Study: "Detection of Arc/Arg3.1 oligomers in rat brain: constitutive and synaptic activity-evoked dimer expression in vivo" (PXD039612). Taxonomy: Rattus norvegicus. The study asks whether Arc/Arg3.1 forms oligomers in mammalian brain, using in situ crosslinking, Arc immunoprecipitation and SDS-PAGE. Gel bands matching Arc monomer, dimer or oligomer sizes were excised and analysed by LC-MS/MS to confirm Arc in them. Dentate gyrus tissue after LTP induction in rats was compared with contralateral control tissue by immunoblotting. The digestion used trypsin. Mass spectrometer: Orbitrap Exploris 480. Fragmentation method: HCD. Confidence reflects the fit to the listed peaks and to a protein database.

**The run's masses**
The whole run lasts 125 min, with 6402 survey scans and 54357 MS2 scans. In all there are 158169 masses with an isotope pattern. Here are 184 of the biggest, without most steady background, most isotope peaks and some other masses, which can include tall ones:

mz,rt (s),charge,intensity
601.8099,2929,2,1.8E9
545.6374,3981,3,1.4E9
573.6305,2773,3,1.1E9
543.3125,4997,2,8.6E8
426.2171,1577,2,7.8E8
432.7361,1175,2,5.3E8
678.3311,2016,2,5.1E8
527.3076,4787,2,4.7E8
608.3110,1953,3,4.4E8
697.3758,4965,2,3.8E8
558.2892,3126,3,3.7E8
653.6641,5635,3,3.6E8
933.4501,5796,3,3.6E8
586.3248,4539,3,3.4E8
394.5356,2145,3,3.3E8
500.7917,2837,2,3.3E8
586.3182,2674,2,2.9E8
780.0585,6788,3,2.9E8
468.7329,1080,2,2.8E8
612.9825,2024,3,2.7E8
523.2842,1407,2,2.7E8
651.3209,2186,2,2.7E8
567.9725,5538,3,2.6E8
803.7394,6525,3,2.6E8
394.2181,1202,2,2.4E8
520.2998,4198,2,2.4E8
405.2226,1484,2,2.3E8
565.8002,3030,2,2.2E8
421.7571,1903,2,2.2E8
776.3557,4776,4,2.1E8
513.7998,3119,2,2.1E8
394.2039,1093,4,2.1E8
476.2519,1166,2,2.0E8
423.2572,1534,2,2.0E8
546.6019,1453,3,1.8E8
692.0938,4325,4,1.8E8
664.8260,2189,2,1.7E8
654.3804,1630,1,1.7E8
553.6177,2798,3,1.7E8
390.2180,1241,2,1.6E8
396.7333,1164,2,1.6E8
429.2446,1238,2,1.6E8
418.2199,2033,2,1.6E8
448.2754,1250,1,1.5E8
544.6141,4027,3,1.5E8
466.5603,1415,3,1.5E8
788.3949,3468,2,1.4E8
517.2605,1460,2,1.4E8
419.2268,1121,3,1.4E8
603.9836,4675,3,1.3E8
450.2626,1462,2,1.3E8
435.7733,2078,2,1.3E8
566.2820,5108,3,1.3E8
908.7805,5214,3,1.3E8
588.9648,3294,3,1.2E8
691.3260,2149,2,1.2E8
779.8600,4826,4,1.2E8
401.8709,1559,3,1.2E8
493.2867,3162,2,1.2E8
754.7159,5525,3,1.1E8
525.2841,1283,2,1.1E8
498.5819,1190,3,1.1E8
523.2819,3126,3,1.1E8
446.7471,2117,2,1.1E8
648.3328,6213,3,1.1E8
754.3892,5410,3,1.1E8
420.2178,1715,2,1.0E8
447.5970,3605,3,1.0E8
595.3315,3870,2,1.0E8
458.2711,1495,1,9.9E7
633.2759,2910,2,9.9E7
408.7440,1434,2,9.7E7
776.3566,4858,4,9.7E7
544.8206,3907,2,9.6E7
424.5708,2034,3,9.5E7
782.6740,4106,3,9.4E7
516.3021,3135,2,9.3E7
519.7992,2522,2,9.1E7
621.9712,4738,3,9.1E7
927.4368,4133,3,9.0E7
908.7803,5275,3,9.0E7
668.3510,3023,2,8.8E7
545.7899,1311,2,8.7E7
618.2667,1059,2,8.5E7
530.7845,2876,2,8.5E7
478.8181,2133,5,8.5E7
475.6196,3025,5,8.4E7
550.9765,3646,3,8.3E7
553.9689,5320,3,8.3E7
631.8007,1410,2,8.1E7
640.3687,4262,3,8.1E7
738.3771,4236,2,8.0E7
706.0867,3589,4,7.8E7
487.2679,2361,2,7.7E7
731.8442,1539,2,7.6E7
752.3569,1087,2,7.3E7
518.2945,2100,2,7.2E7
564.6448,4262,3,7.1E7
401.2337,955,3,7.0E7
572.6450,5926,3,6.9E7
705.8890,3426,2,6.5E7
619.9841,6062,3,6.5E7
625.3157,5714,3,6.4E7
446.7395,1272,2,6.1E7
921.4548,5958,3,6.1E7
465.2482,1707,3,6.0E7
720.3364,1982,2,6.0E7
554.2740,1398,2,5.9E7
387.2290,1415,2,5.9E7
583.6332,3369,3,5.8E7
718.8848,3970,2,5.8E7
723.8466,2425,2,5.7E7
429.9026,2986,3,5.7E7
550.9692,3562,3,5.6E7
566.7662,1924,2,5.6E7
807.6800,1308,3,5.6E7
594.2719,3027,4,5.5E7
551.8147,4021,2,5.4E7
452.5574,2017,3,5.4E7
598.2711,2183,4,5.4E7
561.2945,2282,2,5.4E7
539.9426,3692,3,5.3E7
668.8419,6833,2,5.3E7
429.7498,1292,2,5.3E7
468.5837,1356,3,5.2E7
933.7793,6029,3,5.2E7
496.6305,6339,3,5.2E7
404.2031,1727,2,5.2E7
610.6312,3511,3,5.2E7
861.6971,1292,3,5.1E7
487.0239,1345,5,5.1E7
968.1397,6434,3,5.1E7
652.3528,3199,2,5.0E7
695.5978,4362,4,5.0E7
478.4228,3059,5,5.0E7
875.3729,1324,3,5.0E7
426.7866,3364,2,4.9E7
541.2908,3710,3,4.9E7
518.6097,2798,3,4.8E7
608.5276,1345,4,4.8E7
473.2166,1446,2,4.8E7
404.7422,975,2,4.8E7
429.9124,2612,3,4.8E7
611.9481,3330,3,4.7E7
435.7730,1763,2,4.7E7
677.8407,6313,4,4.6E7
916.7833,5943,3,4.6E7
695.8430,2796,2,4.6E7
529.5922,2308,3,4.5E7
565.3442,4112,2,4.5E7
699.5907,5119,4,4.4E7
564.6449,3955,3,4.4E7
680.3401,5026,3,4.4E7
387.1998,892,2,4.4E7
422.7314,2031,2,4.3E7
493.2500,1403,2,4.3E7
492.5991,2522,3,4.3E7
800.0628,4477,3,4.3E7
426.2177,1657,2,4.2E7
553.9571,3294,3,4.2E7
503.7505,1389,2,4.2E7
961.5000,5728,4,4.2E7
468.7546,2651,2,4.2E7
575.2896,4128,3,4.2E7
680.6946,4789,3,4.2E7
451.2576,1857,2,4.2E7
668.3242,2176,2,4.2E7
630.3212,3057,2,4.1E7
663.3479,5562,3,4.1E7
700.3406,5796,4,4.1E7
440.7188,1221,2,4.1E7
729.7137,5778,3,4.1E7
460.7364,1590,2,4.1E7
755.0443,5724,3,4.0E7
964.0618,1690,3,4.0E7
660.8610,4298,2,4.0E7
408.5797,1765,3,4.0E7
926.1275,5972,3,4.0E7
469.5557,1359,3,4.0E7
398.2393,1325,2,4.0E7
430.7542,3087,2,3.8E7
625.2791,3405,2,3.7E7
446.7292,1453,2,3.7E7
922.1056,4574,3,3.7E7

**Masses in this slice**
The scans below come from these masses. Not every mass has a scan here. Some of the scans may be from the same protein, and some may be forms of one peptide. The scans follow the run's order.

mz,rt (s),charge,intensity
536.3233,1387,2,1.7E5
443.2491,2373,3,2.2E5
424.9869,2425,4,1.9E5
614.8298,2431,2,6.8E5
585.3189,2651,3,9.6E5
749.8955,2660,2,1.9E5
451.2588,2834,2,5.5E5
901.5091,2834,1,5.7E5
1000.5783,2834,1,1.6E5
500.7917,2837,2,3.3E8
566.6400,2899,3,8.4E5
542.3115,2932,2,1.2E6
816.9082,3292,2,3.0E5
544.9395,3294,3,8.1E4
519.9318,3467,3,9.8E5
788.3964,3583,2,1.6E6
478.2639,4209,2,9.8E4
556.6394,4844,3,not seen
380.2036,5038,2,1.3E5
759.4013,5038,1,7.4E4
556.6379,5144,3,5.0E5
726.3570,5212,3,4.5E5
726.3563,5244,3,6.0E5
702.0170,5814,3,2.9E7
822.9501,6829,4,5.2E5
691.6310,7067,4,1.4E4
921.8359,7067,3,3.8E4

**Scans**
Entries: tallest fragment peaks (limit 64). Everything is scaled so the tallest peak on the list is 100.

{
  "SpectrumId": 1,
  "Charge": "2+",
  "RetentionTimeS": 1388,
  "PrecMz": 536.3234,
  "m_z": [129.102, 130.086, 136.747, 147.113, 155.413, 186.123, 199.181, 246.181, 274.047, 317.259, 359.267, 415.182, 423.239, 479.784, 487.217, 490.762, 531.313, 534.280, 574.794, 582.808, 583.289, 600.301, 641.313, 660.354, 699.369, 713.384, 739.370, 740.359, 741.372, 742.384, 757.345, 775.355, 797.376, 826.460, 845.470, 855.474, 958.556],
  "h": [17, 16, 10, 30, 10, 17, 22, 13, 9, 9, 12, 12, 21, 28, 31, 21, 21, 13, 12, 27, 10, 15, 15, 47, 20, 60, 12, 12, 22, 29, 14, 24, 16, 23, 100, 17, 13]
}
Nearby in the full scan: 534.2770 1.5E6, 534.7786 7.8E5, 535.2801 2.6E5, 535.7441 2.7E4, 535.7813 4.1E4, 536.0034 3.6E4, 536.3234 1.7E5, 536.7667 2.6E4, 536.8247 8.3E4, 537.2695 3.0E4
Annotation: y1 +K = 147.113 | y2 +V = 246.181 | y3 +I = 359.267 | y5 +GD = 531.313 | y6 +E = 660.354 | y7 +K(cam) = 845.470 | y7 2+ = 423.239 | y8 +I = 958.556 | y8 2+ = 479.784 | b6 = 713.384 | b7 +I = 826.460 | y1-H2O = 129.102 | y1-NH3 = 130.086 | a2 = 199.181 | internal EGDI = 415.182 | internal K(cam)EGD = 487.217
Proposed sequence: LIK(cam)EGDIVK (moderate, 75%)
Protein: ATP synthase F(1) complex subunit alpha, mitochondrial (Atp5f1a, P15999) (or a close relative), if the peptide is right

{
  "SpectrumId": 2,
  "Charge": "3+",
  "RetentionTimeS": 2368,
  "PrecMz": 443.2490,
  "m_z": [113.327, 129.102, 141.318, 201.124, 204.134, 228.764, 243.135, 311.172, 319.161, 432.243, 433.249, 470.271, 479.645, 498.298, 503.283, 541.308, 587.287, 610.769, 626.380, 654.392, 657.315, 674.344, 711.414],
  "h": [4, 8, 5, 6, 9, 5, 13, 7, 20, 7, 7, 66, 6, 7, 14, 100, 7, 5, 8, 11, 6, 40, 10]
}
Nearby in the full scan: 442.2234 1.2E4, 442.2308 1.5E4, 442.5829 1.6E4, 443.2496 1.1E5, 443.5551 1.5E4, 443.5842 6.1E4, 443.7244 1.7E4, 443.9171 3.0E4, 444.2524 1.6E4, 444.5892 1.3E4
Annotation: y2 +GK = 204.134 | y3 +D = 319.161 | y4 +I = 432.243 | y5 +A = 503.283 | y7 +GN = 674.344 | b4 = 470.271 | b5 +A = 541.308 | b6 +L = 654.392 | b7 +G = 711.414 | y1-H2O = 129.102 | y7-NH3 = 657.315
Proposed sequence: RVVDALGNAIDGK (very strong, 99%)
Protein: ATP synthase F(1) complex subunit alpha, mitochondrial (Atp5f1a, P15999)

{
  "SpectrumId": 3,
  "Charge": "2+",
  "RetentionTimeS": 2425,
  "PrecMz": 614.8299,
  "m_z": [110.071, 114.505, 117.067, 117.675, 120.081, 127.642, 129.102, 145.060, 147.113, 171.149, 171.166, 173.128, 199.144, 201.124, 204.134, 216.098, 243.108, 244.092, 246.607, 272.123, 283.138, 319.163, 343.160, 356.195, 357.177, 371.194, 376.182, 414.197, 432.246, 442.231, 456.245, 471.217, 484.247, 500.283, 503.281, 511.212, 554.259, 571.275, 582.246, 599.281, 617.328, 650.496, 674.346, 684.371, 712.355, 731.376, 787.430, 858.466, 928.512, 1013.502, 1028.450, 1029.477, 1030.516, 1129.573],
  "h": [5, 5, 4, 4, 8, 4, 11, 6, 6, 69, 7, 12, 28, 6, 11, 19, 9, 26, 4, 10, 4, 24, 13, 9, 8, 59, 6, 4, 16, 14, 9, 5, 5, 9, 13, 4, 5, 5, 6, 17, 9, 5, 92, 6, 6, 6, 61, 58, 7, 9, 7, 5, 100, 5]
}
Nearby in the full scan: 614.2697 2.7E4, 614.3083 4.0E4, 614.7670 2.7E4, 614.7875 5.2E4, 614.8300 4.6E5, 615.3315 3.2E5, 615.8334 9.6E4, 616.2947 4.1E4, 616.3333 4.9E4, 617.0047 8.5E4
Against scan 2, this peptide measures about 99.08 Da lighter. The peaks in common include that scan's y2, y3, y4, y5 and y7. Shifted by that mass: scan 2's b4 to 371.194 (b3 here), b5 to 442.231 (b4 here).
Annotation: y1 +K = 147.113 | y2 +G = 204.134 | y3 +D = 319.163 | y4 +I = 432.246 | y5 +A = 503.281 | y6 +N = 617.328 | y7 +G = 674.346 | y8 +L = 787.430 | y9 +A = 858.466 | y10 +D(cam) = 1030.516 | y11 +V = 1129.573 | b2 +VV = 199.144 | b3 +D(cam) = 371.194 | b4 +A = 442.231 | y1-H2O = 129.102 | y10-NH3 = 1013.502 | a2 = 171.149 | internal D(cam)A-CO = 216.098 | internal GNA = 243.108 | internal D(cam)A = 244.092 | internal VD(cam) = 272.123 | internal VD(cam)A = 343.160 | internal ALGN = 356.195 | internal D(cam)AL = 357.177 | internal D(cam)ALG = 414.197 | internal VD(cam)AL = 456.245
Proposed sequence: VVD(cam)ALGNAIDGK (strong, 90%)
Protein: ATP synthase F(1) complex subunit alpha, mitochondrial (Atp5f1a, P15999)

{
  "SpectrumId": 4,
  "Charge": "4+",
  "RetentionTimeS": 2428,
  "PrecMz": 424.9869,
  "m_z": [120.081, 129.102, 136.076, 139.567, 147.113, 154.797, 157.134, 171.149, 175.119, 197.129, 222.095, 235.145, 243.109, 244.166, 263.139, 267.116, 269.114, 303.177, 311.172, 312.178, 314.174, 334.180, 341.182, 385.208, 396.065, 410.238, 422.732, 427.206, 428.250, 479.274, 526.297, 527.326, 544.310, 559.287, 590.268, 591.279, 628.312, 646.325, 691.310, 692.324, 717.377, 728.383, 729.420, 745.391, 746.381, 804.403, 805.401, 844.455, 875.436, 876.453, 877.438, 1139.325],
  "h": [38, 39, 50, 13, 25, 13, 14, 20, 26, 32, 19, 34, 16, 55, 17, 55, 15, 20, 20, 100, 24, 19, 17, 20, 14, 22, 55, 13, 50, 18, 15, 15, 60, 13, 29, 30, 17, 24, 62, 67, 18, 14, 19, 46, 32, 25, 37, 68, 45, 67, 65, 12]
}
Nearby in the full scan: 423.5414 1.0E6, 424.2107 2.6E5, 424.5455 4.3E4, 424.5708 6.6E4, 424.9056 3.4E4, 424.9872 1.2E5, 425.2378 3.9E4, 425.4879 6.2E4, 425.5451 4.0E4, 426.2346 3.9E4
Annotation: y1 +K = 147.113 | y6 = 544.310 | y8 +GK = 729.420 | y9 +D = 844.455 | y9 2+ = 422.732 | y10 2+ +I = 479.274 | b3 +VVD = 314.174 | b4 +A = 385.208 | y1-H2O = 129.102 | y5-H2O 2+ = 235.145 | y6-H2O = 526.297 | a2 = 171.149 | internal GNA = 243.109 | internal GPVG = 311.172 | internal PVGS = 341.182
Proposed sequence: VVDALGNAIDGKGPVGSK (strong, 90%)
Protein: ATP synthase F(1) complex subunit alpha, mitochondrial (Atp5f1a, P15999)

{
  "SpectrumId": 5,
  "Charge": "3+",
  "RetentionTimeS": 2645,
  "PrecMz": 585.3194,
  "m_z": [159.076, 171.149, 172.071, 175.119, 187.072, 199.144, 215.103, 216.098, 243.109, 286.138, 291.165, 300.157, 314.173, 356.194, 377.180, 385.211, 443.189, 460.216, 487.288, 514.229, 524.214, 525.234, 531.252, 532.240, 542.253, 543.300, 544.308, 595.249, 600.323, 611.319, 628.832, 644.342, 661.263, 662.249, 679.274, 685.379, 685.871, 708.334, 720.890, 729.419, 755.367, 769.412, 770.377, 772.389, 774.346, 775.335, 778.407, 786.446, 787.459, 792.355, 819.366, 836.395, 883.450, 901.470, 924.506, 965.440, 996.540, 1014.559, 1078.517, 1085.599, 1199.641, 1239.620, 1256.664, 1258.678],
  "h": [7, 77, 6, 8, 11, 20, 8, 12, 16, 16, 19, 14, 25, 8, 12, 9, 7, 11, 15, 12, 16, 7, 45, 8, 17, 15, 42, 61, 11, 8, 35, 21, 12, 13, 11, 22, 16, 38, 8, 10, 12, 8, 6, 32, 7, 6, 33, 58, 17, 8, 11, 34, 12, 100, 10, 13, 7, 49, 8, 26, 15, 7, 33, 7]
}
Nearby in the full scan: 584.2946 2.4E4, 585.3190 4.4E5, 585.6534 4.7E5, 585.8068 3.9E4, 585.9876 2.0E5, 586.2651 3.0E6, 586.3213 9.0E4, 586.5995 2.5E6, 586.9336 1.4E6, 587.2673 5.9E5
Relative to scan 4, the neutral mass is about 57.02 Da heavier. Recurring here: scan 4's b3, b4 and y6. Shifted by that mass: scan 4's y8 to 786.446, y9 to 901.470.
Annotation: y3 +GSK = 291.165 | y5 +PV = 487.288 | y6 +G = 544.308 | y7 +K(cam) = 729.419 | y8 +G = 786.446 | y9 +D = 901.470 | y10 +I = 1014.559 | y11 +A = 1085.599 | y11 2+ = 543.300 | y12 +N = 1199.641 | y12 2+ = 600.323 | y13 +G = 1256.664 | y13 2+ = 628.832 | y14 2+ +L = 685.379 | y15 2+ +A = 720.890 | y16 2+ +D = 778.407 | b2 +VV = 199.144 | b3 +D = 314.173 | b4 +A = 385.211 | y8-NH3 = 769.412 | y10-H2O = 996.540 | y13-NH3 = 1239.620 | a2 = 171.149 | internal DA-CO = 159.076 | internal GN = 172.071 | internal DA = 187.072 | internal VD = 215.103 | internal GNA = 243.109 | internal VDA = 286.138 | internal DAL = 300.157 | internal ALGN = 356.194
Proposed sequence: VVDALGNAIDGK(cam)GPVGSK (strong, 90%)
Protein: ATP synthase F(1) complex subunit alpha, mitochondrial (Atp5f1a, P15999)

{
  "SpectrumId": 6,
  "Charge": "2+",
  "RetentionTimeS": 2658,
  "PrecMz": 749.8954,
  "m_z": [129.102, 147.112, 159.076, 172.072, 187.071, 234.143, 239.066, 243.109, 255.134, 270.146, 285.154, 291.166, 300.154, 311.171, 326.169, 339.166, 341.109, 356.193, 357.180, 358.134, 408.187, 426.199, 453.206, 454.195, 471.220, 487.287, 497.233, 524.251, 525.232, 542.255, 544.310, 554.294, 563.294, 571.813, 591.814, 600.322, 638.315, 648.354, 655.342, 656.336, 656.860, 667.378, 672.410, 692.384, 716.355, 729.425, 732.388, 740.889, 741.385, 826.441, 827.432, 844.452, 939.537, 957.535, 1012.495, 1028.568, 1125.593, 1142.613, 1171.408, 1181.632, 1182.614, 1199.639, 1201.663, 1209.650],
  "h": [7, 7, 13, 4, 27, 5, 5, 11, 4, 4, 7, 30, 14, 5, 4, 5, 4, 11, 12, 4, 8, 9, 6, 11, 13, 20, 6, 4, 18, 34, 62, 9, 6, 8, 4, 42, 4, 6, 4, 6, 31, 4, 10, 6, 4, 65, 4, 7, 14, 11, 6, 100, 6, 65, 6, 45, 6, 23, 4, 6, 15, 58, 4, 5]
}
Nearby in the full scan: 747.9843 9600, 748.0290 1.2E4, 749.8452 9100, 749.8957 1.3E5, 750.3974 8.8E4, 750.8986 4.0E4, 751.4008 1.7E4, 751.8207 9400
Against scan 4, the neutral mass is about 198.14 Da lighter. Shared peaks include scan 4's y1, y6, y8 and y9. Moved by the same mass: that scan's b4 to 187.071 (b2 here).
Annotation: y1 +K = 147.112 | y2 +S = 234.143 | y3 +G = 291.166 | y5 +PV = 487.287 | y6 +G = 544.310 | y7 +K = 672.410 | y8 +G = 729.425 | y9 +D = 844.452 | y10 +I = 957.535 | y11 +A = 1028.568 | y12 +N = 1142.613 | y12 2+ = 571.813 | y13 +G = 1199.639 | y13 2+ = 600.322 | y14 2+ +L = 656.860 | y15 2+ +A = 692.384 | b2 +DA = 187.071 | b3 +L = 300.154 | b4 +G = 357.180 | b5 +N = 471.220 | b6 +A = 542.255 | b7 +I = 655.342 | b11 = 1012.495 | y1-H2O = 129.102 | y9-H2O = 826.441 | y9-NH3 = 827.432 | y12-NH3 = 1125.593 | y12-NH3 2+ = 563.294 | y13-H2O = 1181.632 | y13-NH3 = 1182.614 | y13-NH3 2+ = 591.814 | y14-NH3 2+ = 648.354 | b4-H2O = 339.166 | b5-H2O = 453.206 | b5-NH3 = 454.195 | b6-H2O = 524.251 | b6-NH3 = 525.232 | b7-NH3 = 638.315 | a2 = 159.076 | p-H2O 2+ = 740.889 | p-NH3 2+ = 741.385 | internal GN = 172.072 | internal GNA = 243.109 | internal LGN = 285.154 | internal GPVG = 311.171 | internal ALGN = 356.193
Proposed sequence: DALGNAIDGKGPVGSK (very strong, 99%)
Protein: ATP synthase F(1) complex subunit alpha, mitochondrial (Atp5f1a, P15999)

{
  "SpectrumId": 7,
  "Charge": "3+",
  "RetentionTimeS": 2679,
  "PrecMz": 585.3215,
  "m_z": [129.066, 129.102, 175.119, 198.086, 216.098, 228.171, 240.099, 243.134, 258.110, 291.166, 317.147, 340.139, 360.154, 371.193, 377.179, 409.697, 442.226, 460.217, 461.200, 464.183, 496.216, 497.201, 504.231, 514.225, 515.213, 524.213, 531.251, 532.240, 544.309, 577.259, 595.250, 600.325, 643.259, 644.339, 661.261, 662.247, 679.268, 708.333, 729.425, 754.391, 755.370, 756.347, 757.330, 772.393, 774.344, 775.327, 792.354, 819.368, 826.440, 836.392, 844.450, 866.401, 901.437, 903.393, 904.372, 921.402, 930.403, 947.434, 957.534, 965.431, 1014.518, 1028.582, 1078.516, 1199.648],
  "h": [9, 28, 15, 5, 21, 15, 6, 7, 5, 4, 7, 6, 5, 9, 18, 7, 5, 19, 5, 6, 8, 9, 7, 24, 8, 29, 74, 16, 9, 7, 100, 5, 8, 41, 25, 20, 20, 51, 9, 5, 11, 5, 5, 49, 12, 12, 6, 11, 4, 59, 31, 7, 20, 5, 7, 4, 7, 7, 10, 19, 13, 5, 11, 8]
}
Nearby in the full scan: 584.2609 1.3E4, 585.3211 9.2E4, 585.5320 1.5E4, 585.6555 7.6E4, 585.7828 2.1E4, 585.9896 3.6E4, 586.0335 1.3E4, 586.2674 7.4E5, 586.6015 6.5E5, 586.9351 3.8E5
Annotation: y3 +GSK = 291.166 | y6 +GPV = 544.309 | y8 +GK = 729.425 | y9 +D = 844.450 | y10 +I = 957.534 | y11 +A = 1028.582 | y13 +GN = 1199.648 | y13 2+ = 600.325 | b3 +(cam)-VVD = 371.193 | b4 +A = 442.226 | y9-H2O = 826.440 | a1 = 129.102 | a2 = 228.171
Proposed sequence: (cam)-VVDALGNAIDGKGPVGSK (very weak, 30%); or VVD(cam)ALGNAIDGKGPVGSK (very weak, 10%)
These differ only in where the modification sits.
Protein: ATP synthase F(1) complex subunit alpha, mitochondrial (Atp5f1a, P15999), if the peptide is right

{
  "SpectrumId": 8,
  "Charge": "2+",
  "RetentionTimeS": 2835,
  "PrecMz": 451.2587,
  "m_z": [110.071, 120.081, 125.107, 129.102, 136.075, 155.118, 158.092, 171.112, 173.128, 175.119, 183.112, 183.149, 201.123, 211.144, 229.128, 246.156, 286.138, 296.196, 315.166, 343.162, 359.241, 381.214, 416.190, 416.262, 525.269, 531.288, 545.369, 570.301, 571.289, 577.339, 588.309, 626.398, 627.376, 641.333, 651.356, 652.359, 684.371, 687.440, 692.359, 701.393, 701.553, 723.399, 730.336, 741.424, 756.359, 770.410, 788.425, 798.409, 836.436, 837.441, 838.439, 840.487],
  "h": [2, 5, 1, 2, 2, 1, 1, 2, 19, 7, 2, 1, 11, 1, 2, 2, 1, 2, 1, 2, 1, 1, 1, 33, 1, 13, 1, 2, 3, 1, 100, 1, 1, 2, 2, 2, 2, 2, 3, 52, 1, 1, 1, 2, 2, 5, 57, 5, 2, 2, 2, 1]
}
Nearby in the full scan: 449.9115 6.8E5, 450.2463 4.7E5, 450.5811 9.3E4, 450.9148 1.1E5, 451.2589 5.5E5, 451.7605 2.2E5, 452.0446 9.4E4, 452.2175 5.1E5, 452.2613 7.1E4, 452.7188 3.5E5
Annotation: y1 +R = 175.119 | y2 +A = 246.156 | y3 +I = 359.241 | y4 +G = 416.262 | y5 +D = 531.288 | y6 +G = 588.309 | y7 +I = 701.393 | y8 +S = 788.425 | b2 +LS = 201.123 | y1-NH3 = 158.092 | y2-NH3 = 229.128 | y6-H2O = 570.301 | y6-NH3 = 571.289 | y7-NH3 = 684.371 | y8-H2O = 770.410 | b2-H2O = 183.112 | b3-H2O = 296.196 | b6-H2O = 525.269 | a2 = 173.128 | internal IG = 171.112 | internal IGD = 286.138 | internal IGDG = 343.162
Proposed sequence: LSIGDGIAR (very strong, 99%)
Protein: ATP synthase F(1) complex subunit alpha, mitochondrial (Atp5f1a, P15999)

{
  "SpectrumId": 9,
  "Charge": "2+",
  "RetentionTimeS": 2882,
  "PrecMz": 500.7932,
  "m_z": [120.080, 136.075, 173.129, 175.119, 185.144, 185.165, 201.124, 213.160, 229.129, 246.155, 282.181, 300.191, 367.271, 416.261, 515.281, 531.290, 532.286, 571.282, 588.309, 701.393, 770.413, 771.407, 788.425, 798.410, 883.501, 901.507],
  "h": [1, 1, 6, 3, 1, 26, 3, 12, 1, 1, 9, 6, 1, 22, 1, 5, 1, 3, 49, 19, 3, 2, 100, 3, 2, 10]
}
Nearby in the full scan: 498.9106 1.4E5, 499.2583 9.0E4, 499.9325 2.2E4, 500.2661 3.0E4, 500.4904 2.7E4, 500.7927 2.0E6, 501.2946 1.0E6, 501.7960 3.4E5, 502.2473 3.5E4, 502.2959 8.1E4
Against scan 8, this peptide measures about 99.07 Da heavier. Shared peaks include that scan's y1, y2, y4, y5, y6, y7 and y8. Shifted by that mass: scan 8's b2 to 300.191 (b3 here).
Annotation: y1 +R = 175.119 | y2 +A = 246.155 | y4 +GI = 416.261 | y5 +D = 531.290 | y6 +G = 588.309 | y7 +I = 701.393 | y8 +S = 788.425 | y9 +L = 901.507 | b2 +VL = 213.160 | b3 +S = 300.191 | y2-NH3 = 229.129 | y6-NH3 = 571.282 | y8-H2O = 770.413 | y9-H2O = 883.501 | b3-H2O = 282.181 | a2 = 185.165 | internal LS-CO = 173.129 | internal LS = 201.124
Proposed sequence: VLSIGDGIAR (very strong, 99%)
Protein: ATP synthase F(1) complex subunit alpha, mitochondrial (Atp5f1a, P15999)

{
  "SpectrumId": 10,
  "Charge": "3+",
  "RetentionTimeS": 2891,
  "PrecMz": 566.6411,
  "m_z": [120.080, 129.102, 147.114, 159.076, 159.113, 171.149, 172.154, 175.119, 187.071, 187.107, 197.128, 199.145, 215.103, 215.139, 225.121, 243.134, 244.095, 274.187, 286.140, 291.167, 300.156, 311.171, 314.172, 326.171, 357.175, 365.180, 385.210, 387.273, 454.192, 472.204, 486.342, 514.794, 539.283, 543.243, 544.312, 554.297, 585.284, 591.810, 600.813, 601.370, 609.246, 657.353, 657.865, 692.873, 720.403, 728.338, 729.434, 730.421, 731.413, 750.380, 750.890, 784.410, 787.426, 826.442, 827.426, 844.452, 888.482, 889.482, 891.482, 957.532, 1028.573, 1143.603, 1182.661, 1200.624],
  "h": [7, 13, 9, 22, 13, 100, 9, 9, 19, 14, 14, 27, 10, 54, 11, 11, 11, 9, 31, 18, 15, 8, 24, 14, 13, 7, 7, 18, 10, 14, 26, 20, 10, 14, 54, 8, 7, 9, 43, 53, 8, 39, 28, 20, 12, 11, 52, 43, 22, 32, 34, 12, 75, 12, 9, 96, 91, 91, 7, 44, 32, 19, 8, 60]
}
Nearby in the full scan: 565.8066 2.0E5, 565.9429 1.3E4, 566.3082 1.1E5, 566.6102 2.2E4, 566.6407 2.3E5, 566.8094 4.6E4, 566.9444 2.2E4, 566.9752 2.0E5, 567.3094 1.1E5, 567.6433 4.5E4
Compared with scan 4, this peptide measures about 0.98 Da heavier. The peaks in common include that scan's b3, b4, y1, y6, y8 and y9.
Annotation: y1 +K = 147.114 | y3 +GS = 291.167 | y6 +GPV = 544.312 | y8 +GK = 729.434 | y9 +D = 844.452 | y10 +I = 957.532 | y11 +A = 1028.573 | y11 2+ = 514.794 | y12 +N(deam) = 1143.603 | y13 +G = 1200.624 | y13 2+ = 600.813 | y14 2+ +L = 657.353 | y15 2+ +A = 692.873 | y16 2+ +D = 750.380 | b2 +VV = 199.145 | b3 +D = 314.172 | b4 +A = 385.210 | y1-H2O = 129.102 | y4-NH3 2+ = 187.107 | y9-H2O = 826.442 | y9-NH3 = 827.426 | y13-H2O 2+ = 591.810 | a2 = 171.149 | internal DA-CO = 159.076 | internal DA = 187.071 | internal PV = 197.128 | internal VD = 215.103 | internal GN(deam)A = 244.095 | internal VDA = 286.140 | internal DAL = 300.156 | internal GPVG = 311.171 | internal DALG = 357.175 | a2 isotope = 172.154
Proposed sequence: VVDALGN(deam)AIDGKGPVGSK (very strong, 98%)
Protein: ATP synthase F(1) complex subunit alpha, mitochondrial (Atp5f1a, P15999)

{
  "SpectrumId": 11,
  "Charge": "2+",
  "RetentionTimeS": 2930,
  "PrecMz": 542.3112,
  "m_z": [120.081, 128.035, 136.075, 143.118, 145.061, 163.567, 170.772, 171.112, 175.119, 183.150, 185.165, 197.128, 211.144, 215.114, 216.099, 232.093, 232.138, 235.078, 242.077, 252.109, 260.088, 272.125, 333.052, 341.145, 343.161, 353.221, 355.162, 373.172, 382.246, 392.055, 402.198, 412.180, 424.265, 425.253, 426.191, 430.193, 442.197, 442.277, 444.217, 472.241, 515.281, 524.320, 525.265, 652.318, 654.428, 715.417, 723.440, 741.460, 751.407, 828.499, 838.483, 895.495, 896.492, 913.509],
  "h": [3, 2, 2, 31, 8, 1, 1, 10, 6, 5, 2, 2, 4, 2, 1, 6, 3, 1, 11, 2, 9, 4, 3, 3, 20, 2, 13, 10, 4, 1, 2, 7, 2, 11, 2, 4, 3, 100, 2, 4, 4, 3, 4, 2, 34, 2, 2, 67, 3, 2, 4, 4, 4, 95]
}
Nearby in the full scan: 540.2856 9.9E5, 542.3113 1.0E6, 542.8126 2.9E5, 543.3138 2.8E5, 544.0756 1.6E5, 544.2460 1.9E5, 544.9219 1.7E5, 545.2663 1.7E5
Annotation: y1 +R = 175.119 | y2 +G = 232.138 | y4 +PI = 442.277 | y6 +LV = 654.428 | y7 +S = 741.460 | y8 +D(cam) = 913.509 | b2 +AV = 171.112 | b3 +D(cam) = 343.161 | b4 +S = 430.193 | y2-NH3 = 215.114 | y4-H2O = 424.265 | y4-NH3 = 425.253 | y5-NH3 = 524.320 | y8-H2O = 895.495 | b4-H2O = 412.180 | b5-H2O = 525.265 | a2 = 143.118 | a4 = 402.198 | internal PI-CO = 183.150 | internal VP = 197.128 | internal PI = 211.144 | internal D(cam)S-CO = 232.093 | internal D(cam)S-H2O = 242.077 | internal D(cam)S = 260.088 | internal VD(cam) = 272.125 | internal D(cam)SL-H2O = 355.162 | internal D(cam)SL = 373.172 | internal VD(cam)SL = 472.241 | y8-H2O isotope = 896.492
Proposed sequence: AVD(cam)SLVPIGR (strong, 90%)
Protein: ATP synthase F(1) complex subunit alpha, mitochondrial (Atp5f1a, P15999)

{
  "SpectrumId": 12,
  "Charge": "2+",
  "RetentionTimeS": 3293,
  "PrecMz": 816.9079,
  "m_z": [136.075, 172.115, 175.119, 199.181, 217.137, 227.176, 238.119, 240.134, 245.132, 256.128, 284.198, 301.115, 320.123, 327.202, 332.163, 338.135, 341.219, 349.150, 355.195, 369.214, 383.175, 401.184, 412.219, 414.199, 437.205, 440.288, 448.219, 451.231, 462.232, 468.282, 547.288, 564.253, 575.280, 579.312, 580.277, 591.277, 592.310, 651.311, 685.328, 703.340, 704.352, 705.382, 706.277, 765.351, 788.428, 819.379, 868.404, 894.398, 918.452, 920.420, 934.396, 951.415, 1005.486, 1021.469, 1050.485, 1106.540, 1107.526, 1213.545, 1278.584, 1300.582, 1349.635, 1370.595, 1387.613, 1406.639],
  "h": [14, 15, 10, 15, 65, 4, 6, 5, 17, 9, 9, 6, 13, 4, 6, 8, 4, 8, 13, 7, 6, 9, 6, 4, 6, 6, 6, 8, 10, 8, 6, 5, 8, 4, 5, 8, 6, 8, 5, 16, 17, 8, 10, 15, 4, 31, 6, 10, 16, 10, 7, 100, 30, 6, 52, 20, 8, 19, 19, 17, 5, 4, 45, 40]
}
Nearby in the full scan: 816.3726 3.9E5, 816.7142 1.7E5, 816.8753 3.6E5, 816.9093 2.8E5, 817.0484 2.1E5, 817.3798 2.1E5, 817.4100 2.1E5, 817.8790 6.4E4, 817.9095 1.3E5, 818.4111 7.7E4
Annotation: y1 +R = 175.119 | y4 +ETG = 462.232 | y5 +E = 591.277 | y6 +L = 704.352 | y7 +D = 819.379 | y8 +V = 918.452 | y9 +S = 1005.486 | y10 +T = 1106.540 | y11 +D(cam) = 1278.584 | y12 +A = 1349.635 | y13 +G = 1406.639 | b2 +IL = 227.176 | b3 +G = 284.198 | y7-H2O 2+ = 401.184 | a2 = 199.181 | internal GAD(cam) = 301.115 | internal LGAD(cam) = 414.199
Proposed sequence: ILGAD(cam)TSVDLEETGR (strong, 90%)
Protein: ATP synthase F(1) complex subunit alpha, mitochondrial (Atp5f1a, P15999)

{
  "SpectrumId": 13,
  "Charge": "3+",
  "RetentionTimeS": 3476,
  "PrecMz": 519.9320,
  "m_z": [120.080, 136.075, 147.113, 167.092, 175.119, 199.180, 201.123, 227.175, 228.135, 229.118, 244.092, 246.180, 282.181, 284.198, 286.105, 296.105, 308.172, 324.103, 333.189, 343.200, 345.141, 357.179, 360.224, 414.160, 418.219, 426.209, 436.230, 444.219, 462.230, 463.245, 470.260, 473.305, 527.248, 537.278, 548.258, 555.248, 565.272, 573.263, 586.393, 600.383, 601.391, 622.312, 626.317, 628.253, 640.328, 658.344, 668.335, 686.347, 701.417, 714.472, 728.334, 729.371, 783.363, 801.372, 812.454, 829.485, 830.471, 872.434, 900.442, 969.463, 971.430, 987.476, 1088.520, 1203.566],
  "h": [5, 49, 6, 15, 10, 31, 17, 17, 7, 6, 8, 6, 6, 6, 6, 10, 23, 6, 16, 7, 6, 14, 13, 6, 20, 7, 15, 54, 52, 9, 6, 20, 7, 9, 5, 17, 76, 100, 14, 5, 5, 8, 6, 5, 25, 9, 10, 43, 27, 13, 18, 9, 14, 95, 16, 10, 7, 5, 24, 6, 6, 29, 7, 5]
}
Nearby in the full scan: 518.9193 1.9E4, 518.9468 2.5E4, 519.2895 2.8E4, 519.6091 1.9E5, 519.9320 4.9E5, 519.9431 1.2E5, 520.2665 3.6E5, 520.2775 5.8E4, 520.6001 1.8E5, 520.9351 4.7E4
Against scan 12, this peptide measures about 75.03 Da lighter. The peaks in common include scan 12's b2, b3 and y1.
Annotation: y1 +R = 175.119 | y3 +TG = 333.189 | y4 +E(-h2o) = 444.219 | y5 +E = 573.263 | y6 +L = 686.347 | y7 +D = 801.372 | y8 +V = 900.442 | y9 +S = 987.476 | y10 +T = 1088.520 | b2 +IL = 227.175 | b3 +G = 284.198 | b5 +AD = 470.260 | b7 +TS = 658.344 | b9 +VD = 872.434 | y4-H2O = 426.209 | y5-H2O = 555.248 | y6-H2O = 668.335 | y7-H2O = 783.363 | y9-H2O = 969.463 | b7-H2O = 640.328 | a2 = 199.180 | internal DL-CO = 201.123 | internal DL = 229.118 | internal GAD = 244.092 | internal GADT = 345.141 | internal LGAD = 357.179
Proposed sequence: ILGADTSVDLEE(-h2o)TGR (weak, 55%); or ILGADTSVDLE(-h2o)ETGR (very weak, 30%)
These differ only in where the modification sits.
Protein: ATP synthase F(1) complex subunit alpha, mitochondrial (Atp5f1a, P15999)

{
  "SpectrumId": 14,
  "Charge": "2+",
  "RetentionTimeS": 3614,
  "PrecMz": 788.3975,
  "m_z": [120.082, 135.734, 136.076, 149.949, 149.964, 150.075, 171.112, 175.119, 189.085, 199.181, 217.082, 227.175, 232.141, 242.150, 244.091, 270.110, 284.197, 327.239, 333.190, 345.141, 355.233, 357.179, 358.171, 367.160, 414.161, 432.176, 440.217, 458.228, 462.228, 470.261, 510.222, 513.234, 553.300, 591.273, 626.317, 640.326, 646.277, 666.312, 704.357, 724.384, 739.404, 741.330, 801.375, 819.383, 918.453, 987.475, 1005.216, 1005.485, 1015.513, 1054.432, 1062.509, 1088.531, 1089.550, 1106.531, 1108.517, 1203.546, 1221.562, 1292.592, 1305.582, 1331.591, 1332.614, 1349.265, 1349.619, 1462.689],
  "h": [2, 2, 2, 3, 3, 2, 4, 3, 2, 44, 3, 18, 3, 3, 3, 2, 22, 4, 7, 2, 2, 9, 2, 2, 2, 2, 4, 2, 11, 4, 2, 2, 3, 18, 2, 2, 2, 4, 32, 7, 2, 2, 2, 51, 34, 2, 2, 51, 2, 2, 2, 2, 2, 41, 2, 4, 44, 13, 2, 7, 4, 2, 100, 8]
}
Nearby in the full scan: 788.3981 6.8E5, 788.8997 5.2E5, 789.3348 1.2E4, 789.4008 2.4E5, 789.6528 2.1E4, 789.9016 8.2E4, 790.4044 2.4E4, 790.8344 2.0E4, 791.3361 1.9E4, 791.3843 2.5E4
Against scan 12, the neutral mass is about 57.02 Da lighter. Shared peaks include scan 12's y1, y4, y5, y6, y7, y8, y9 and y10. Shifted by that mass: scan 12's y11 to 1221.562, y12 to 1292.592, y13 to 1349.619.
Annotation: y1 +R = 175.119 | y2 +G = 232.141 | y3 +T = 333.190 | y4 +E = 462.228 | y5 +E = 591.273 | y6 +L = 704.357 | y7 +D = 819.383 | y8 +V = 918.453 | y9 +S = 1005.485 | y10 +T = 1106.531 | y11 +D = 1221.562 | y12 +A = 1292.592 | y13 +G = 1349.619 | y14 +L = 1462.689 | b2 +IL = 227.175 | b3 +G = 284.197 | b4 +A = 355.233 | b5 +D = 470.261 | y7-H2O = 801.375 | y9-H2O = 987.475 | y10-H2O = 1088.531 | y11-H2O = 1203.546 | y13-H2O 2+ = 666.312 | b6-H2O = 553.300 | b7-H2O = 640.326 | b8-H2O = 739.404 | a2 = 199.181 | a4 = 327.239 | internal LG = 171.112 | internal TS = 189.085 | internal DT = 217.082 | internal LGA = 242.150 | internal GAD = 244.091 | internal GADT = 345.141 | internal LGAD = 357.179
Proposed sequence: ILGADTSVDLEETGR (very strong, 99%)
Protein: ATP synthase F(1) complex subunit alpha, mitochondrial (Atp5f1a, P15999)

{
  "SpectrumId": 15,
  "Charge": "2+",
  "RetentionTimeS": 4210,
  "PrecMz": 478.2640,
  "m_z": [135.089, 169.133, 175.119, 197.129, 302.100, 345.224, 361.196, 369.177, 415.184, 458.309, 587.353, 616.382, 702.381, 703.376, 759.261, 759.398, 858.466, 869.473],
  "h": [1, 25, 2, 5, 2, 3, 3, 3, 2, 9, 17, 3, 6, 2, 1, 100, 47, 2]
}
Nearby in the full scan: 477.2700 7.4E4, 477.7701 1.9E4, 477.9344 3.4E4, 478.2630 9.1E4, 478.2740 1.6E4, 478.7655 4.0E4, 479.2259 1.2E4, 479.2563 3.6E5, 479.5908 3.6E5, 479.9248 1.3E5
Annotation: y1 +R = 175.119 | y3 +LG = 345.224 | y4 +L = 458.309 | y5 +E = 587.353 | y6 +D = 702.381 | y7 +G = 759.398 | y8 +V = 858.466 | b2 +PV = 197.129 | b4 +GD = 369.177 | a2 = 169.133 | internal GDE = 302.100 | internal GDEL = 415.184
Proposed sequence: PVGDELLGR (very strong, 99%)
Protein: ATP synthase F(1) complex subunit alpha, mitochondrial (Atp5f1a, P15999)

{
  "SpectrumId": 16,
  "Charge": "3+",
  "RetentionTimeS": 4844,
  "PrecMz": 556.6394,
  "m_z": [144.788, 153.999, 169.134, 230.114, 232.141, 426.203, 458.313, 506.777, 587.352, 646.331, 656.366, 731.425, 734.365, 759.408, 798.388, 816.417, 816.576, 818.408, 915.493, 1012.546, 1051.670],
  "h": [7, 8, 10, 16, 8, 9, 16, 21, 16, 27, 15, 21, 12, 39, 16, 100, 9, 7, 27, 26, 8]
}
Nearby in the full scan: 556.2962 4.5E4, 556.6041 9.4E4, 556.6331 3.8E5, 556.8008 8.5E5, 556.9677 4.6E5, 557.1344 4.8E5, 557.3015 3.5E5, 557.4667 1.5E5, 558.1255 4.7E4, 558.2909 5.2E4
Annotation: y2 +GR = 232.141 | y4 +LL = 458.313 | y5 +E = 587.352 | y6 +D(cam) = 759.408 | y7 +G = 816.417 | y8 +V = 915.493 | y9 +P = 1012.546 | y9 2+ = 506.777 | b3 +TGA = 230.114 | b7 = 656.366 | internal PVGD(cam) = 426.203
Proposed sequence: TGAIVDVPVGD(cam)ELLGR (moderate, 70%)
Protein: ATP synthase F(1) complex subunit alpha, mitochondrial (Atp5f1a, P15999), if the peptide is right

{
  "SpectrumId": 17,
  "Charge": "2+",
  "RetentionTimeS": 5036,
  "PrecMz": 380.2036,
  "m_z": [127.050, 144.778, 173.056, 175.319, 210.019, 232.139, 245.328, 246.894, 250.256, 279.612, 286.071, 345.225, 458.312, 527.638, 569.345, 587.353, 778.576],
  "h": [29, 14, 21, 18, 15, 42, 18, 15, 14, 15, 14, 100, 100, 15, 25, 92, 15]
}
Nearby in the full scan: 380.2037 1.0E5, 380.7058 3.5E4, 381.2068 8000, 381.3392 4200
Relative to scan 15, this peptide measures about 196.12 Da lighter. Shared peaks include that scan's y3, y4 and y5. Moved by the same mass: that scan's b4 to 173.056 (b2 here).
Annotation: y2 +GR = 232.139 | y3 +L = 345.225 | y4 +L = 458.312 | y5 +E = 587.353 | b2 +GD = 173.056 | y5-H2O = 569.345
Proposed sequence: GDELLGR (very strong, 98%)
Protein: ATP synthase F(1) complex subunit alpha, mitochondrial (Atp5f1a, P15999) (or a close relative)

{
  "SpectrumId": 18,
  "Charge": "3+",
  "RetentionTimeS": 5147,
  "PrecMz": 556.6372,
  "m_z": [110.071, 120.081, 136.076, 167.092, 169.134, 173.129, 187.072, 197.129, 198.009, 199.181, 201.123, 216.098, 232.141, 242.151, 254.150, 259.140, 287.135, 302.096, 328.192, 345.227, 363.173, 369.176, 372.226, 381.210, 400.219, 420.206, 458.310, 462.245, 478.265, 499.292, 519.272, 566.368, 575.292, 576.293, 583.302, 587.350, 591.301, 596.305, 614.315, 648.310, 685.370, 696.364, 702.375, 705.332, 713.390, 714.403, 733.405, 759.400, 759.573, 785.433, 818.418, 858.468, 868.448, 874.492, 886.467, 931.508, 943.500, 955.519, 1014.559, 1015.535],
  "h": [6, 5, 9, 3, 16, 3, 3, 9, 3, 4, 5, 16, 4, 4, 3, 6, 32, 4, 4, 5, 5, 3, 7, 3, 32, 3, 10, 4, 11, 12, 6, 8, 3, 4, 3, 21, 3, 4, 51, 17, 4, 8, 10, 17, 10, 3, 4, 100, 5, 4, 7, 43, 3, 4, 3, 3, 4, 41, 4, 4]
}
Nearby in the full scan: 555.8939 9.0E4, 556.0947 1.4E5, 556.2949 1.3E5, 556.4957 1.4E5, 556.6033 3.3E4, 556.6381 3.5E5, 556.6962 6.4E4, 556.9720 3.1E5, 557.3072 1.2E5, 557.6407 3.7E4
Relative to scan 15, this peptide measures about 712.38 Da heavier. Recurring here: that scan's y3, y4, y5, y6, y7 and y8.
Annotation: y2 +GR = 232.141 | y3 +L = 345.227 | y4 +L = 458.310 | y5 +E = 587.350 | y6 +D = 702.375 | y7 +G = 759.400 | y8 +V = 858.468 | y9 +P = 955.519 | y9 2+ = 478.265 | b2 +(cam)-TG = 216.098 | b3 +A = 287.135 | b4 +I = 400.219 | b5 +V = 499.292 | b6 +D = 614.315 | b7 +V = 713.390 | b6-H2O = 596.305 | a3 = 259.140 | a4 = 372.226 | internal VP-CO = 169.134 | internal VP = 197.129 | internal GAI = 242.151 | internal PVG = 254.150 | internal GDE = 302.096 | internal PVGD = 369.176
Proposed sequence: (cam)-TGAIVDVPVGDELLGR (moderate, 70%)
Protein: ATP synthase F(1) complex subunit alpha, mitochondrial (Atp5f1a, P15999), if the peptide is right

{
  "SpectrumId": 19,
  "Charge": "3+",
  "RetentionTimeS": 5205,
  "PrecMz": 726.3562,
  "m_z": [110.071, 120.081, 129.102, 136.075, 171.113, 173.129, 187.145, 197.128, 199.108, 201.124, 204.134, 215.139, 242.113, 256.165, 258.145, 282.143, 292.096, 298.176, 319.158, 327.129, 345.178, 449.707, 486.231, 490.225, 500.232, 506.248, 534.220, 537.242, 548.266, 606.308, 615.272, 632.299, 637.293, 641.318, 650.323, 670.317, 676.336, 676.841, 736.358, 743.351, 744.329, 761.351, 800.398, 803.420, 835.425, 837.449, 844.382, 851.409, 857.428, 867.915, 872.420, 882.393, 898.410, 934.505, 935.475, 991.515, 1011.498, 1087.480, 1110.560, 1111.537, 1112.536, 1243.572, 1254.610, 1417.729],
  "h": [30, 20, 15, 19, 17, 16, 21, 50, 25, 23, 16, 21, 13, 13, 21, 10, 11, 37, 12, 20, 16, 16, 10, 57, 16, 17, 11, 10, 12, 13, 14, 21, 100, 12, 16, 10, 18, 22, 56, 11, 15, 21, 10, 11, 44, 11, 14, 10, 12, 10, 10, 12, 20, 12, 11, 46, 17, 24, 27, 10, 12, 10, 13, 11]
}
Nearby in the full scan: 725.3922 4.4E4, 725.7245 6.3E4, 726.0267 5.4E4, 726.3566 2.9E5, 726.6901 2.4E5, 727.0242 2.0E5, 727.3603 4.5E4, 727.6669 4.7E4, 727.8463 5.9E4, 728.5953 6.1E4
Annotation: y2 +D(cam)K = 319.158 | y4 +GN = 490.225 | y5 +F = 637.293 | y6 +V = 736.358 | y7 +V = 835.425 | y8 +V = 934.505 | y9 +G = 991.515 | b3 +GM(ox)S = 292.096 | b6 +LNL = 632.299 | b7 +E = 761.351 | b10 +PDN = 1087.480 | b12 +VG = 1243.572 | y1-H2O = 129.102 | b6-NH3 = 615.272 | b7-H2O = 743.351 | b7-NH3 = 744.329 | internal VGV = 256.165 | internal PDN = 327.129 | imm. F = 120.081
Proposed sequence: GM(ox)SLNLEPDNVGVVVFGND(cam)K (weak, 40%); or GM(ox)SLNLEPDNVGVVVFGNDK(cam) (very weak, 35%)
These differ only in where the modification sits.
Protein: ATP synthase F(1) complex subunit alpha, mitochondrial (Atp5f1a, P15999), if the peptide is right

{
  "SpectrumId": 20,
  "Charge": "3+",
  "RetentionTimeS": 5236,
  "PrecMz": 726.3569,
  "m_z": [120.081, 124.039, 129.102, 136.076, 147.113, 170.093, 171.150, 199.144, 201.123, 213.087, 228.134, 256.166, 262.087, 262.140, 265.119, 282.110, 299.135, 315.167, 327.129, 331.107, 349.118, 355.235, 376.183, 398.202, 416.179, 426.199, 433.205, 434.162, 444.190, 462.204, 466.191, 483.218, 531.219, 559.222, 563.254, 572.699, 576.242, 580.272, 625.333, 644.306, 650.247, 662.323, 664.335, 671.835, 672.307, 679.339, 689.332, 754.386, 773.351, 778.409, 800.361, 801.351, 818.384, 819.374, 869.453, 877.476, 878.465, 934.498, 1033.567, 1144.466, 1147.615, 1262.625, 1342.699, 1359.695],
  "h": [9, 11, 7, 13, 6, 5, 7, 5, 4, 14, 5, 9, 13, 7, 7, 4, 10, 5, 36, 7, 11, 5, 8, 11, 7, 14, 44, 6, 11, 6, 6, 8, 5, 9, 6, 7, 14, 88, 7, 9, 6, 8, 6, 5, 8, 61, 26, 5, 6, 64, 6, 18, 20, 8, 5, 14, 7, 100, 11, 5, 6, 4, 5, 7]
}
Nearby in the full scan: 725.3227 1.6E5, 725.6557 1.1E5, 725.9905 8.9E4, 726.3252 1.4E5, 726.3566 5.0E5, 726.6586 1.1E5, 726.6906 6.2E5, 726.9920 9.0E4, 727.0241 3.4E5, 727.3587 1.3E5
Annotation: y1 +K = 147.113 | y2 +D = 262.140 | y3 +N = 376.183 | y4 +G = 433.205 | y5 +F = 580.272 | y6 +V = 679.339 | y7 +V = 778.409 | y8 +V = 877.476 | y9 +G = 934.498 | y10 +V = 1033.567 | y11 +N = 1147.615 | y12 +D = 1262.625 | y13 +P = 1359.695 | b2 +(cam)-GM(ox) = 262.087 | b3 +S = 349.118 | b4 +L = 462.204 | b5 +N = 576.242 | b6 +L = 689.332 | b7 +E = 818.384 | y1-H2O = 129.102 | y4-NH3 = 416.179 | y5-NH3 = 563.254 | y6-NH3 = 662.323 | y13-NH3 2+ = 671.835 | b3-H2O = 331.107 | b4-CH4SO = 398.202 | b4-H2O = 444.190 | b5-NH3 = 559.222 | b6-CH4SO = 625.333 | b6-NH3 = 672.307 | b7-H2O = 800.361 | b7-NH3 = 801.351 | internal VV-CO = 171.150 | internal VV = 199.144 | internal SL = 201.123 | internal PD = 213.087 | internal LN = 228.134 | internal VGV = 256.166 | internal SLN = 315.167 | internal PDN = 327.129 | internal VGVV = 355.235 | internal PDNV = 426.199 | internal PDNVG = 483.218 | imm. F = 120.081
Proposed sequence: (cam)-GM(ox)SLNLEPDNVGVVVFGNDK (moderate, 80%)
Protein: ATP synthase F(1) complex subunit alpha, mitochondrial (Atp5f1a, P15999), if the peptide is right

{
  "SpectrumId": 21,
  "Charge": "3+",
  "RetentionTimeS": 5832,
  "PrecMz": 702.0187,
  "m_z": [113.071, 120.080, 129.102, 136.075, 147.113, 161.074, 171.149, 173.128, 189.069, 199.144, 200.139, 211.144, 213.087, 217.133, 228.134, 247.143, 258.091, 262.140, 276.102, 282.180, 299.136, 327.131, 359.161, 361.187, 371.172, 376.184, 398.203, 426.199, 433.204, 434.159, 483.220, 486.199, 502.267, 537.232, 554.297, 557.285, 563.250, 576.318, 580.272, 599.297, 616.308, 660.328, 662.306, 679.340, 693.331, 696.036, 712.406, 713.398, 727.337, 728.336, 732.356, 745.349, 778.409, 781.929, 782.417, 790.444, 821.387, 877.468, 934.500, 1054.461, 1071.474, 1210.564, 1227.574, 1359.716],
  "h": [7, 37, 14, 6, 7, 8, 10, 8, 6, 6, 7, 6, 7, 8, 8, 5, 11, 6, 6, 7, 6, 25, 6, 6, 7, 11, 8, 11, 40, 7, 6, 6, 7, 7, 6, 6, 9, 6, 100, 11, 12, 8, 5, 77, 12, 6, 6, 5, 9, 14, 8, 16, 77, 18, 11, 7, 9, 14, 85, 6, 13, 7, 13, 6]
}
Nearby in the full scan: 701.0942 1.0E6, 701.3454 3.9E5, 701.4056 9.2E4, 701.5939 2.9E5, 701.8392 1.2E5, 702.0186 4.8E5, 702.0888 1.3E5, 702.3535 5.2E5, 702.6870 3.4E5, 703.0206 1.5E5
Annotation: y1 +K = 147.113 | y2 +D = 262.140 | y3 +N = 376.184 | y4 +G = 433.204 | y5 +F = 580.272 | y6 +V = 679.340 | y7 +V = 778.409 | y8 +V = 877.468 | y9 +G = 934.500 | b2 +GM = 189.069 | b3 +S = 276.102 | b6 +LNL = 616.308 | b7 +E = 745.349 | b10 +PDN = 1071.474 | b12 +VG = 1227.574 | y1-H2O = 129.102 | y3-NH3 = 359.161 | y5-NH3 = 563.250 | y6-NH3 = 662.306 | b3-H2O = 258.091 | b4-H2O = 371.172 | b5-NH3 = 486.199 | b7-H2O = 727.337 | b7-NH3 = 728.336 | b10-NH3 = 1054.461 | a2 = 161.074 | internal VV-CO = 171.149 | internal VV = 199.144 | internal LN-CO = 200.139 | internal PD = 213.087 | internal LN = 228.134 | internal VF = 247.143 | internal PDN = 327.131 | internal PDNV = 426.199 | internal PDNVG = 483.220 | imm. F = 120.080
Proposed sequence: GMSLNLEPDNVGVVVFGNDK (very strong, 99%)
Protein: ATP synthase F(1) complex subunit alpha, mitochondrial (Atp5f1a, P15999)

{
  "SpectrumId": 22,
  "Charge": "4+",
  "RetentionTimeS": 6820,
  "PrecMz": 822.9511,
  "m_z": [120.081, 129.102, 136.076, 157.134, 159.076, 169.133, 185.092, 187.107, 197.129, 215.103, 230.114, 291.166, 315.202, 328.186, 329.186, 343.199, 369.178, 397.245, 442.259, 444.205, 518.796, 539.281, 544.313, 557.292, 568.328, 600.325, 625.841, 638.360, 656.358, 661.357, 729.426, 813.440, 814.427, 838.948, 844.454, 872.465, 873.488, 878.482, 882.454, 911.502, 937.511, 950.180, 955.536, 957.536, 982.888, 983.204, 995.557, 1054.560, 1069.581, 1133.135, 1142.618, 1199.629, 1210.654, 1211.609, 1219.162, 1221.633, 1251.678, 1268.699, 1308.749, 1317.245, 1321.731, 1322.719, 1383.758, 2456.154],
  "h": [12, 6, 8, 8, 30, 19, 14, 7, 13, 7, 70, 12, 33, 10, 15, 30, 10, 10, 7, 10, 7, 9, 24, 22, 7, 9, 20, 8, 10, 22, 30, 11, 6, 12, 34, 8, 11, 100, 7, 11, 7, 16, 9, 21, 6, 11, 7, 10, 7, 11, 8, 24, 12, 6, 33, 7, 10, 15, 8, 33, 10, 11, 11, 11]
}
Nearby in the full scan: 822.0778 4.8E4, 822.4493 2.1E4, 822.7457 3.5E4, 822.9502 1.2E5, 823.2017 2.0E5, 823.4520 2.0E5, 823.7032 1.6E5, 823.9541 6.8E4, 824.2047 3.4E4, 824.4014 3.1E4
Compared with scan 4, the neutral mass is about 1591.86 Da heavier. Recurring here: scan 4's y6, y8 and y9.
Annotation: y3 +GSK = 291.166 | y6 +GPV = 544.313 | y8 +GK = 729.426 | y9 +D = 844.454 | y10 +I = 957.536 | y12 +NA = 1142.618 | y13 +G = 1199.629 | y13 2+ = 600.325 | y15 +AL = 1383.758 | y20 2+ = 955.536 | y23 2+ +ELL = 1133.135 | y25 2+ +GD = 1219.162 | y26 2+ +V = 1268.699 | y27 3+ +P = 878.482 | y28 3+ +V = 911.502 | b2 +TG = 159.076 | b3 +A = 230.114 | b4 +I = 343.199 | b5 +V = 442.259 | b6 +D = 557.292 | b7 +V = 656.358 | y1-H2O = 129.102 | y4-NH3 2+ = 187.107 | y25-NH3 2+ = 1210.654 | b6-H2O = 539.281 | b7-H2O = 638.360 | a4 = 315.202 | internal VP-CO = 169.133 | internal VP = 197.129 | internal VD = 215.103 | internal IVD = 328.186 | internal PVGD = 369.178
Proposed sequence: TGAIVDVPVGDELLGRVVDALGNAIDGKGPVGSK (very strong, 99%)
Protein: ATP synthase F(1) complex subunit alpha, mitochondrial (Atp5f1a, P15999)

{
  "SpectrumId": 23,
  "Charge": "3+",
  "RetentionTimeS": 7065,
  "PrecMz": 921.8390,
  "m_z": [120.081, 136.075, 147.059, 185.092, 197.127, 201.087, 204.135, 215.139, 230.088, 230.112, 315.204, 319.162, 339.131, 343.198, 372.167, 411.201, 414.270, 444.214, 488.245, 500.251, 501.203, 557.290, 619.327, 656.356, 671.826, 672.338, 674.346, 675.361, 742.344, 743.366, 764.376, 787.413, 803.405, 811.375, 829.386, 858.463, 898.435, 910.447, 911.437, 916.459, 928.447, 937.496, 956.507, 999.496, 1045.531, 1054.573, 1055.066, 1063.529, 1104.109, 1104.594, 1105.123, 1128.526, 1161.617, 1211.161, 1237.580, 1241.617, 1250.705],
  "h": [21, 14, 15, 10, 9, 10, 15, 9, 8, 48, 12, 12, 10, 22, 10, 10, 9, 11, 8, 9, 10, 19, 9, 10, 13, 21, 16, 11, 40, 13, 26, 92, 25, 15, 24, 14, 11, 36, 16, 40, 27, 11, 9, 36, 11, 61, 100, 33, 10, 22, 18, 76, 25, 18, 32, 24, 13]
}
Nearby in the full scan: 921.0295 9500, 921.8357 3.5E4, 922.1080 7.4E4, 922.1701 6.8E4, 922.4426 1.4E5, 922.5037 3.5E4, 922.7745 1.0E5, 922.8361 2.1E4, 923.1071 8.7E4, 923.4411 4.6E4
Against scan 22, this peptide measures about 525.28 Da lighter. Recurring here: that scan's b3, b4, b6 and b7. Shifted by that mass, divided by the ion's charge: that scan's y13 to 674.346 (y7 here), y15 to 858.463 (y9 here), y25 2+ to 956.507 (y19 2+ here).
Annotation: y2 +GK = 204.135 | y3 +D = 319.162 | y7 = 674.346 | y9 +AL = 858.463 | y19 2+ = 956.507 | y21 2+ +PV = 1054.573 | y22 2+ +V = 1104.109 | y23 2+ +D = 1161.617 | y24 2+ +V = 1211.161 | b3 +TGA = 230.112 | b4 +I = 343.198 | b6 +VD = 557.290 | b7 +V = 656.356 | a4 = 315.204 | y21 2+ isotope = 1055.066
Proposed sequence: TGAIVDVPVGDELLGRVVDALGNAIDGK (strong, 90%)
Protein: ATP synthase F(1) complex subunit alpha, mitochondrial (Atp5f1a, P15999)

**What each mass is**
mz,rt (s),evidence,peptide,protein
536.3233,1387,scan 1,LIK(cam)EGDIVK (uncertain),"Atp5f1a (or a close relative), if the peptide is right"
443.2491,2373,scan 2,RVVDALGNAIDGK,Atp5f1a
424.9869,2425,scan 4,VVDALGNAIDGKGPVGSK,Atp5f1a
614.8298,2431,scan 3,VVD(cam)ALGNAIDGK,Atp5f1a
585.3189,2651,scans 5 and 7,VVDALGNAIDGK(cam)GPVGSK,Atp5f1a
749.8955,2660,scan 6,DALGNAIDGKGPVGSK,Atp5f1a
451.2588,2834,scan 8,LSIGDGIAR,Atp5f1a
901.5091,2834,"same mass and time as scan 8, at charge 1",LSIGDGIAR,Atp5f1a
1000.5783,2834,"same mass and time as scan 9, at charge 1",VLSIGDGIAR,Atp5f1a
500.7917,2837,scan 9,VLSIGDGIAR,Atp5f1a
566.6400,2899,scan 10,VVDALGN(deam)AIDGKGPVGSK,Atp5f1a
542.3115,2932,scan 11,AVD(cam)SLVPIGR,Atp5f1a
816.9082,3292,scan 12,ILGAD(cam)TSVDLEETGR,Atp5f1a
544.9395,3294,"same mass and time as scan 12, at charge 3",ILGAD(cam)TSVDLEETGR,Atp5f1a
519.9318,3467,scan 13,ILGADTSVDLEE(-h2o)TGR (site uncertain),Atp5f1a
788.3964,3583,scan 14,ILGADTSVDLEETGR,Atp5f1a
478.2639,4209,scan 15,PVGDELLGR,Atp5f1a
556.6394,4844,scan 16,TGAIVDVPVGD(cam)ELLGR (uncertain),"Atp5f1a, if the peptide is right"
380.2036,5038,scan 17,GDELLGR,Atp5f1a (or a close relative)
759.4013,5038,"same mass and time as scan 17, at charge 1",GDELLGR,Atp5f1a (or a close relative)
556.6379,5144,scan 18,(cam)-TGAIVDVPVGDELLGR (uncertain),"Atp5f1a, if the peptide is right"
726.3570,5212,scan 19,GM(ox)SLNLEPDNVGVVVFGND(cam)K (only a guess),"Atp5f1a, if the peptide is right"
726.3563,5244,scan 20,(cam)-GM(ox)SLNLEPDNVGVVVFGNDK (uncertain),"Atp5f1a, if the peptide is right"
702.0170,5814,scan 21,GMSLNLEPDNVGVVVFGNDK,Atp5f1a
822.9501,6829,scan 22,TGAIVDVPVGDELLGRVVDALGNAIDGKGPVGSK,Atp5f1a
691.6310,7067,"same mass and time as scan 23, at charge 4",TGAIVDVPVGDELLGRVVDALGNAIDGK,Atp5f1a
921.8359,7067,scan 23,TGAIVDVPVGDELLGRVVDALGNAIDGK,Atp5f1a

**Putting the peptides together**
- Scans 2, 3, 4, 5, 6, 8, 9, 10, 11, 12, 13, 14, 15, 17, 21, 22 and 23: 13 peptides of ATP synthase F(1) complex subunit alpha, mitochondrial (Atp5f1a, P15999). These scans cover residues 59-83, 104-123, 134-167 and 195-204 of its 553 residues. 1 of the peptides could also come from a close relative. Scans 1, 7, 16, 18, 19 and 20 may belong here too.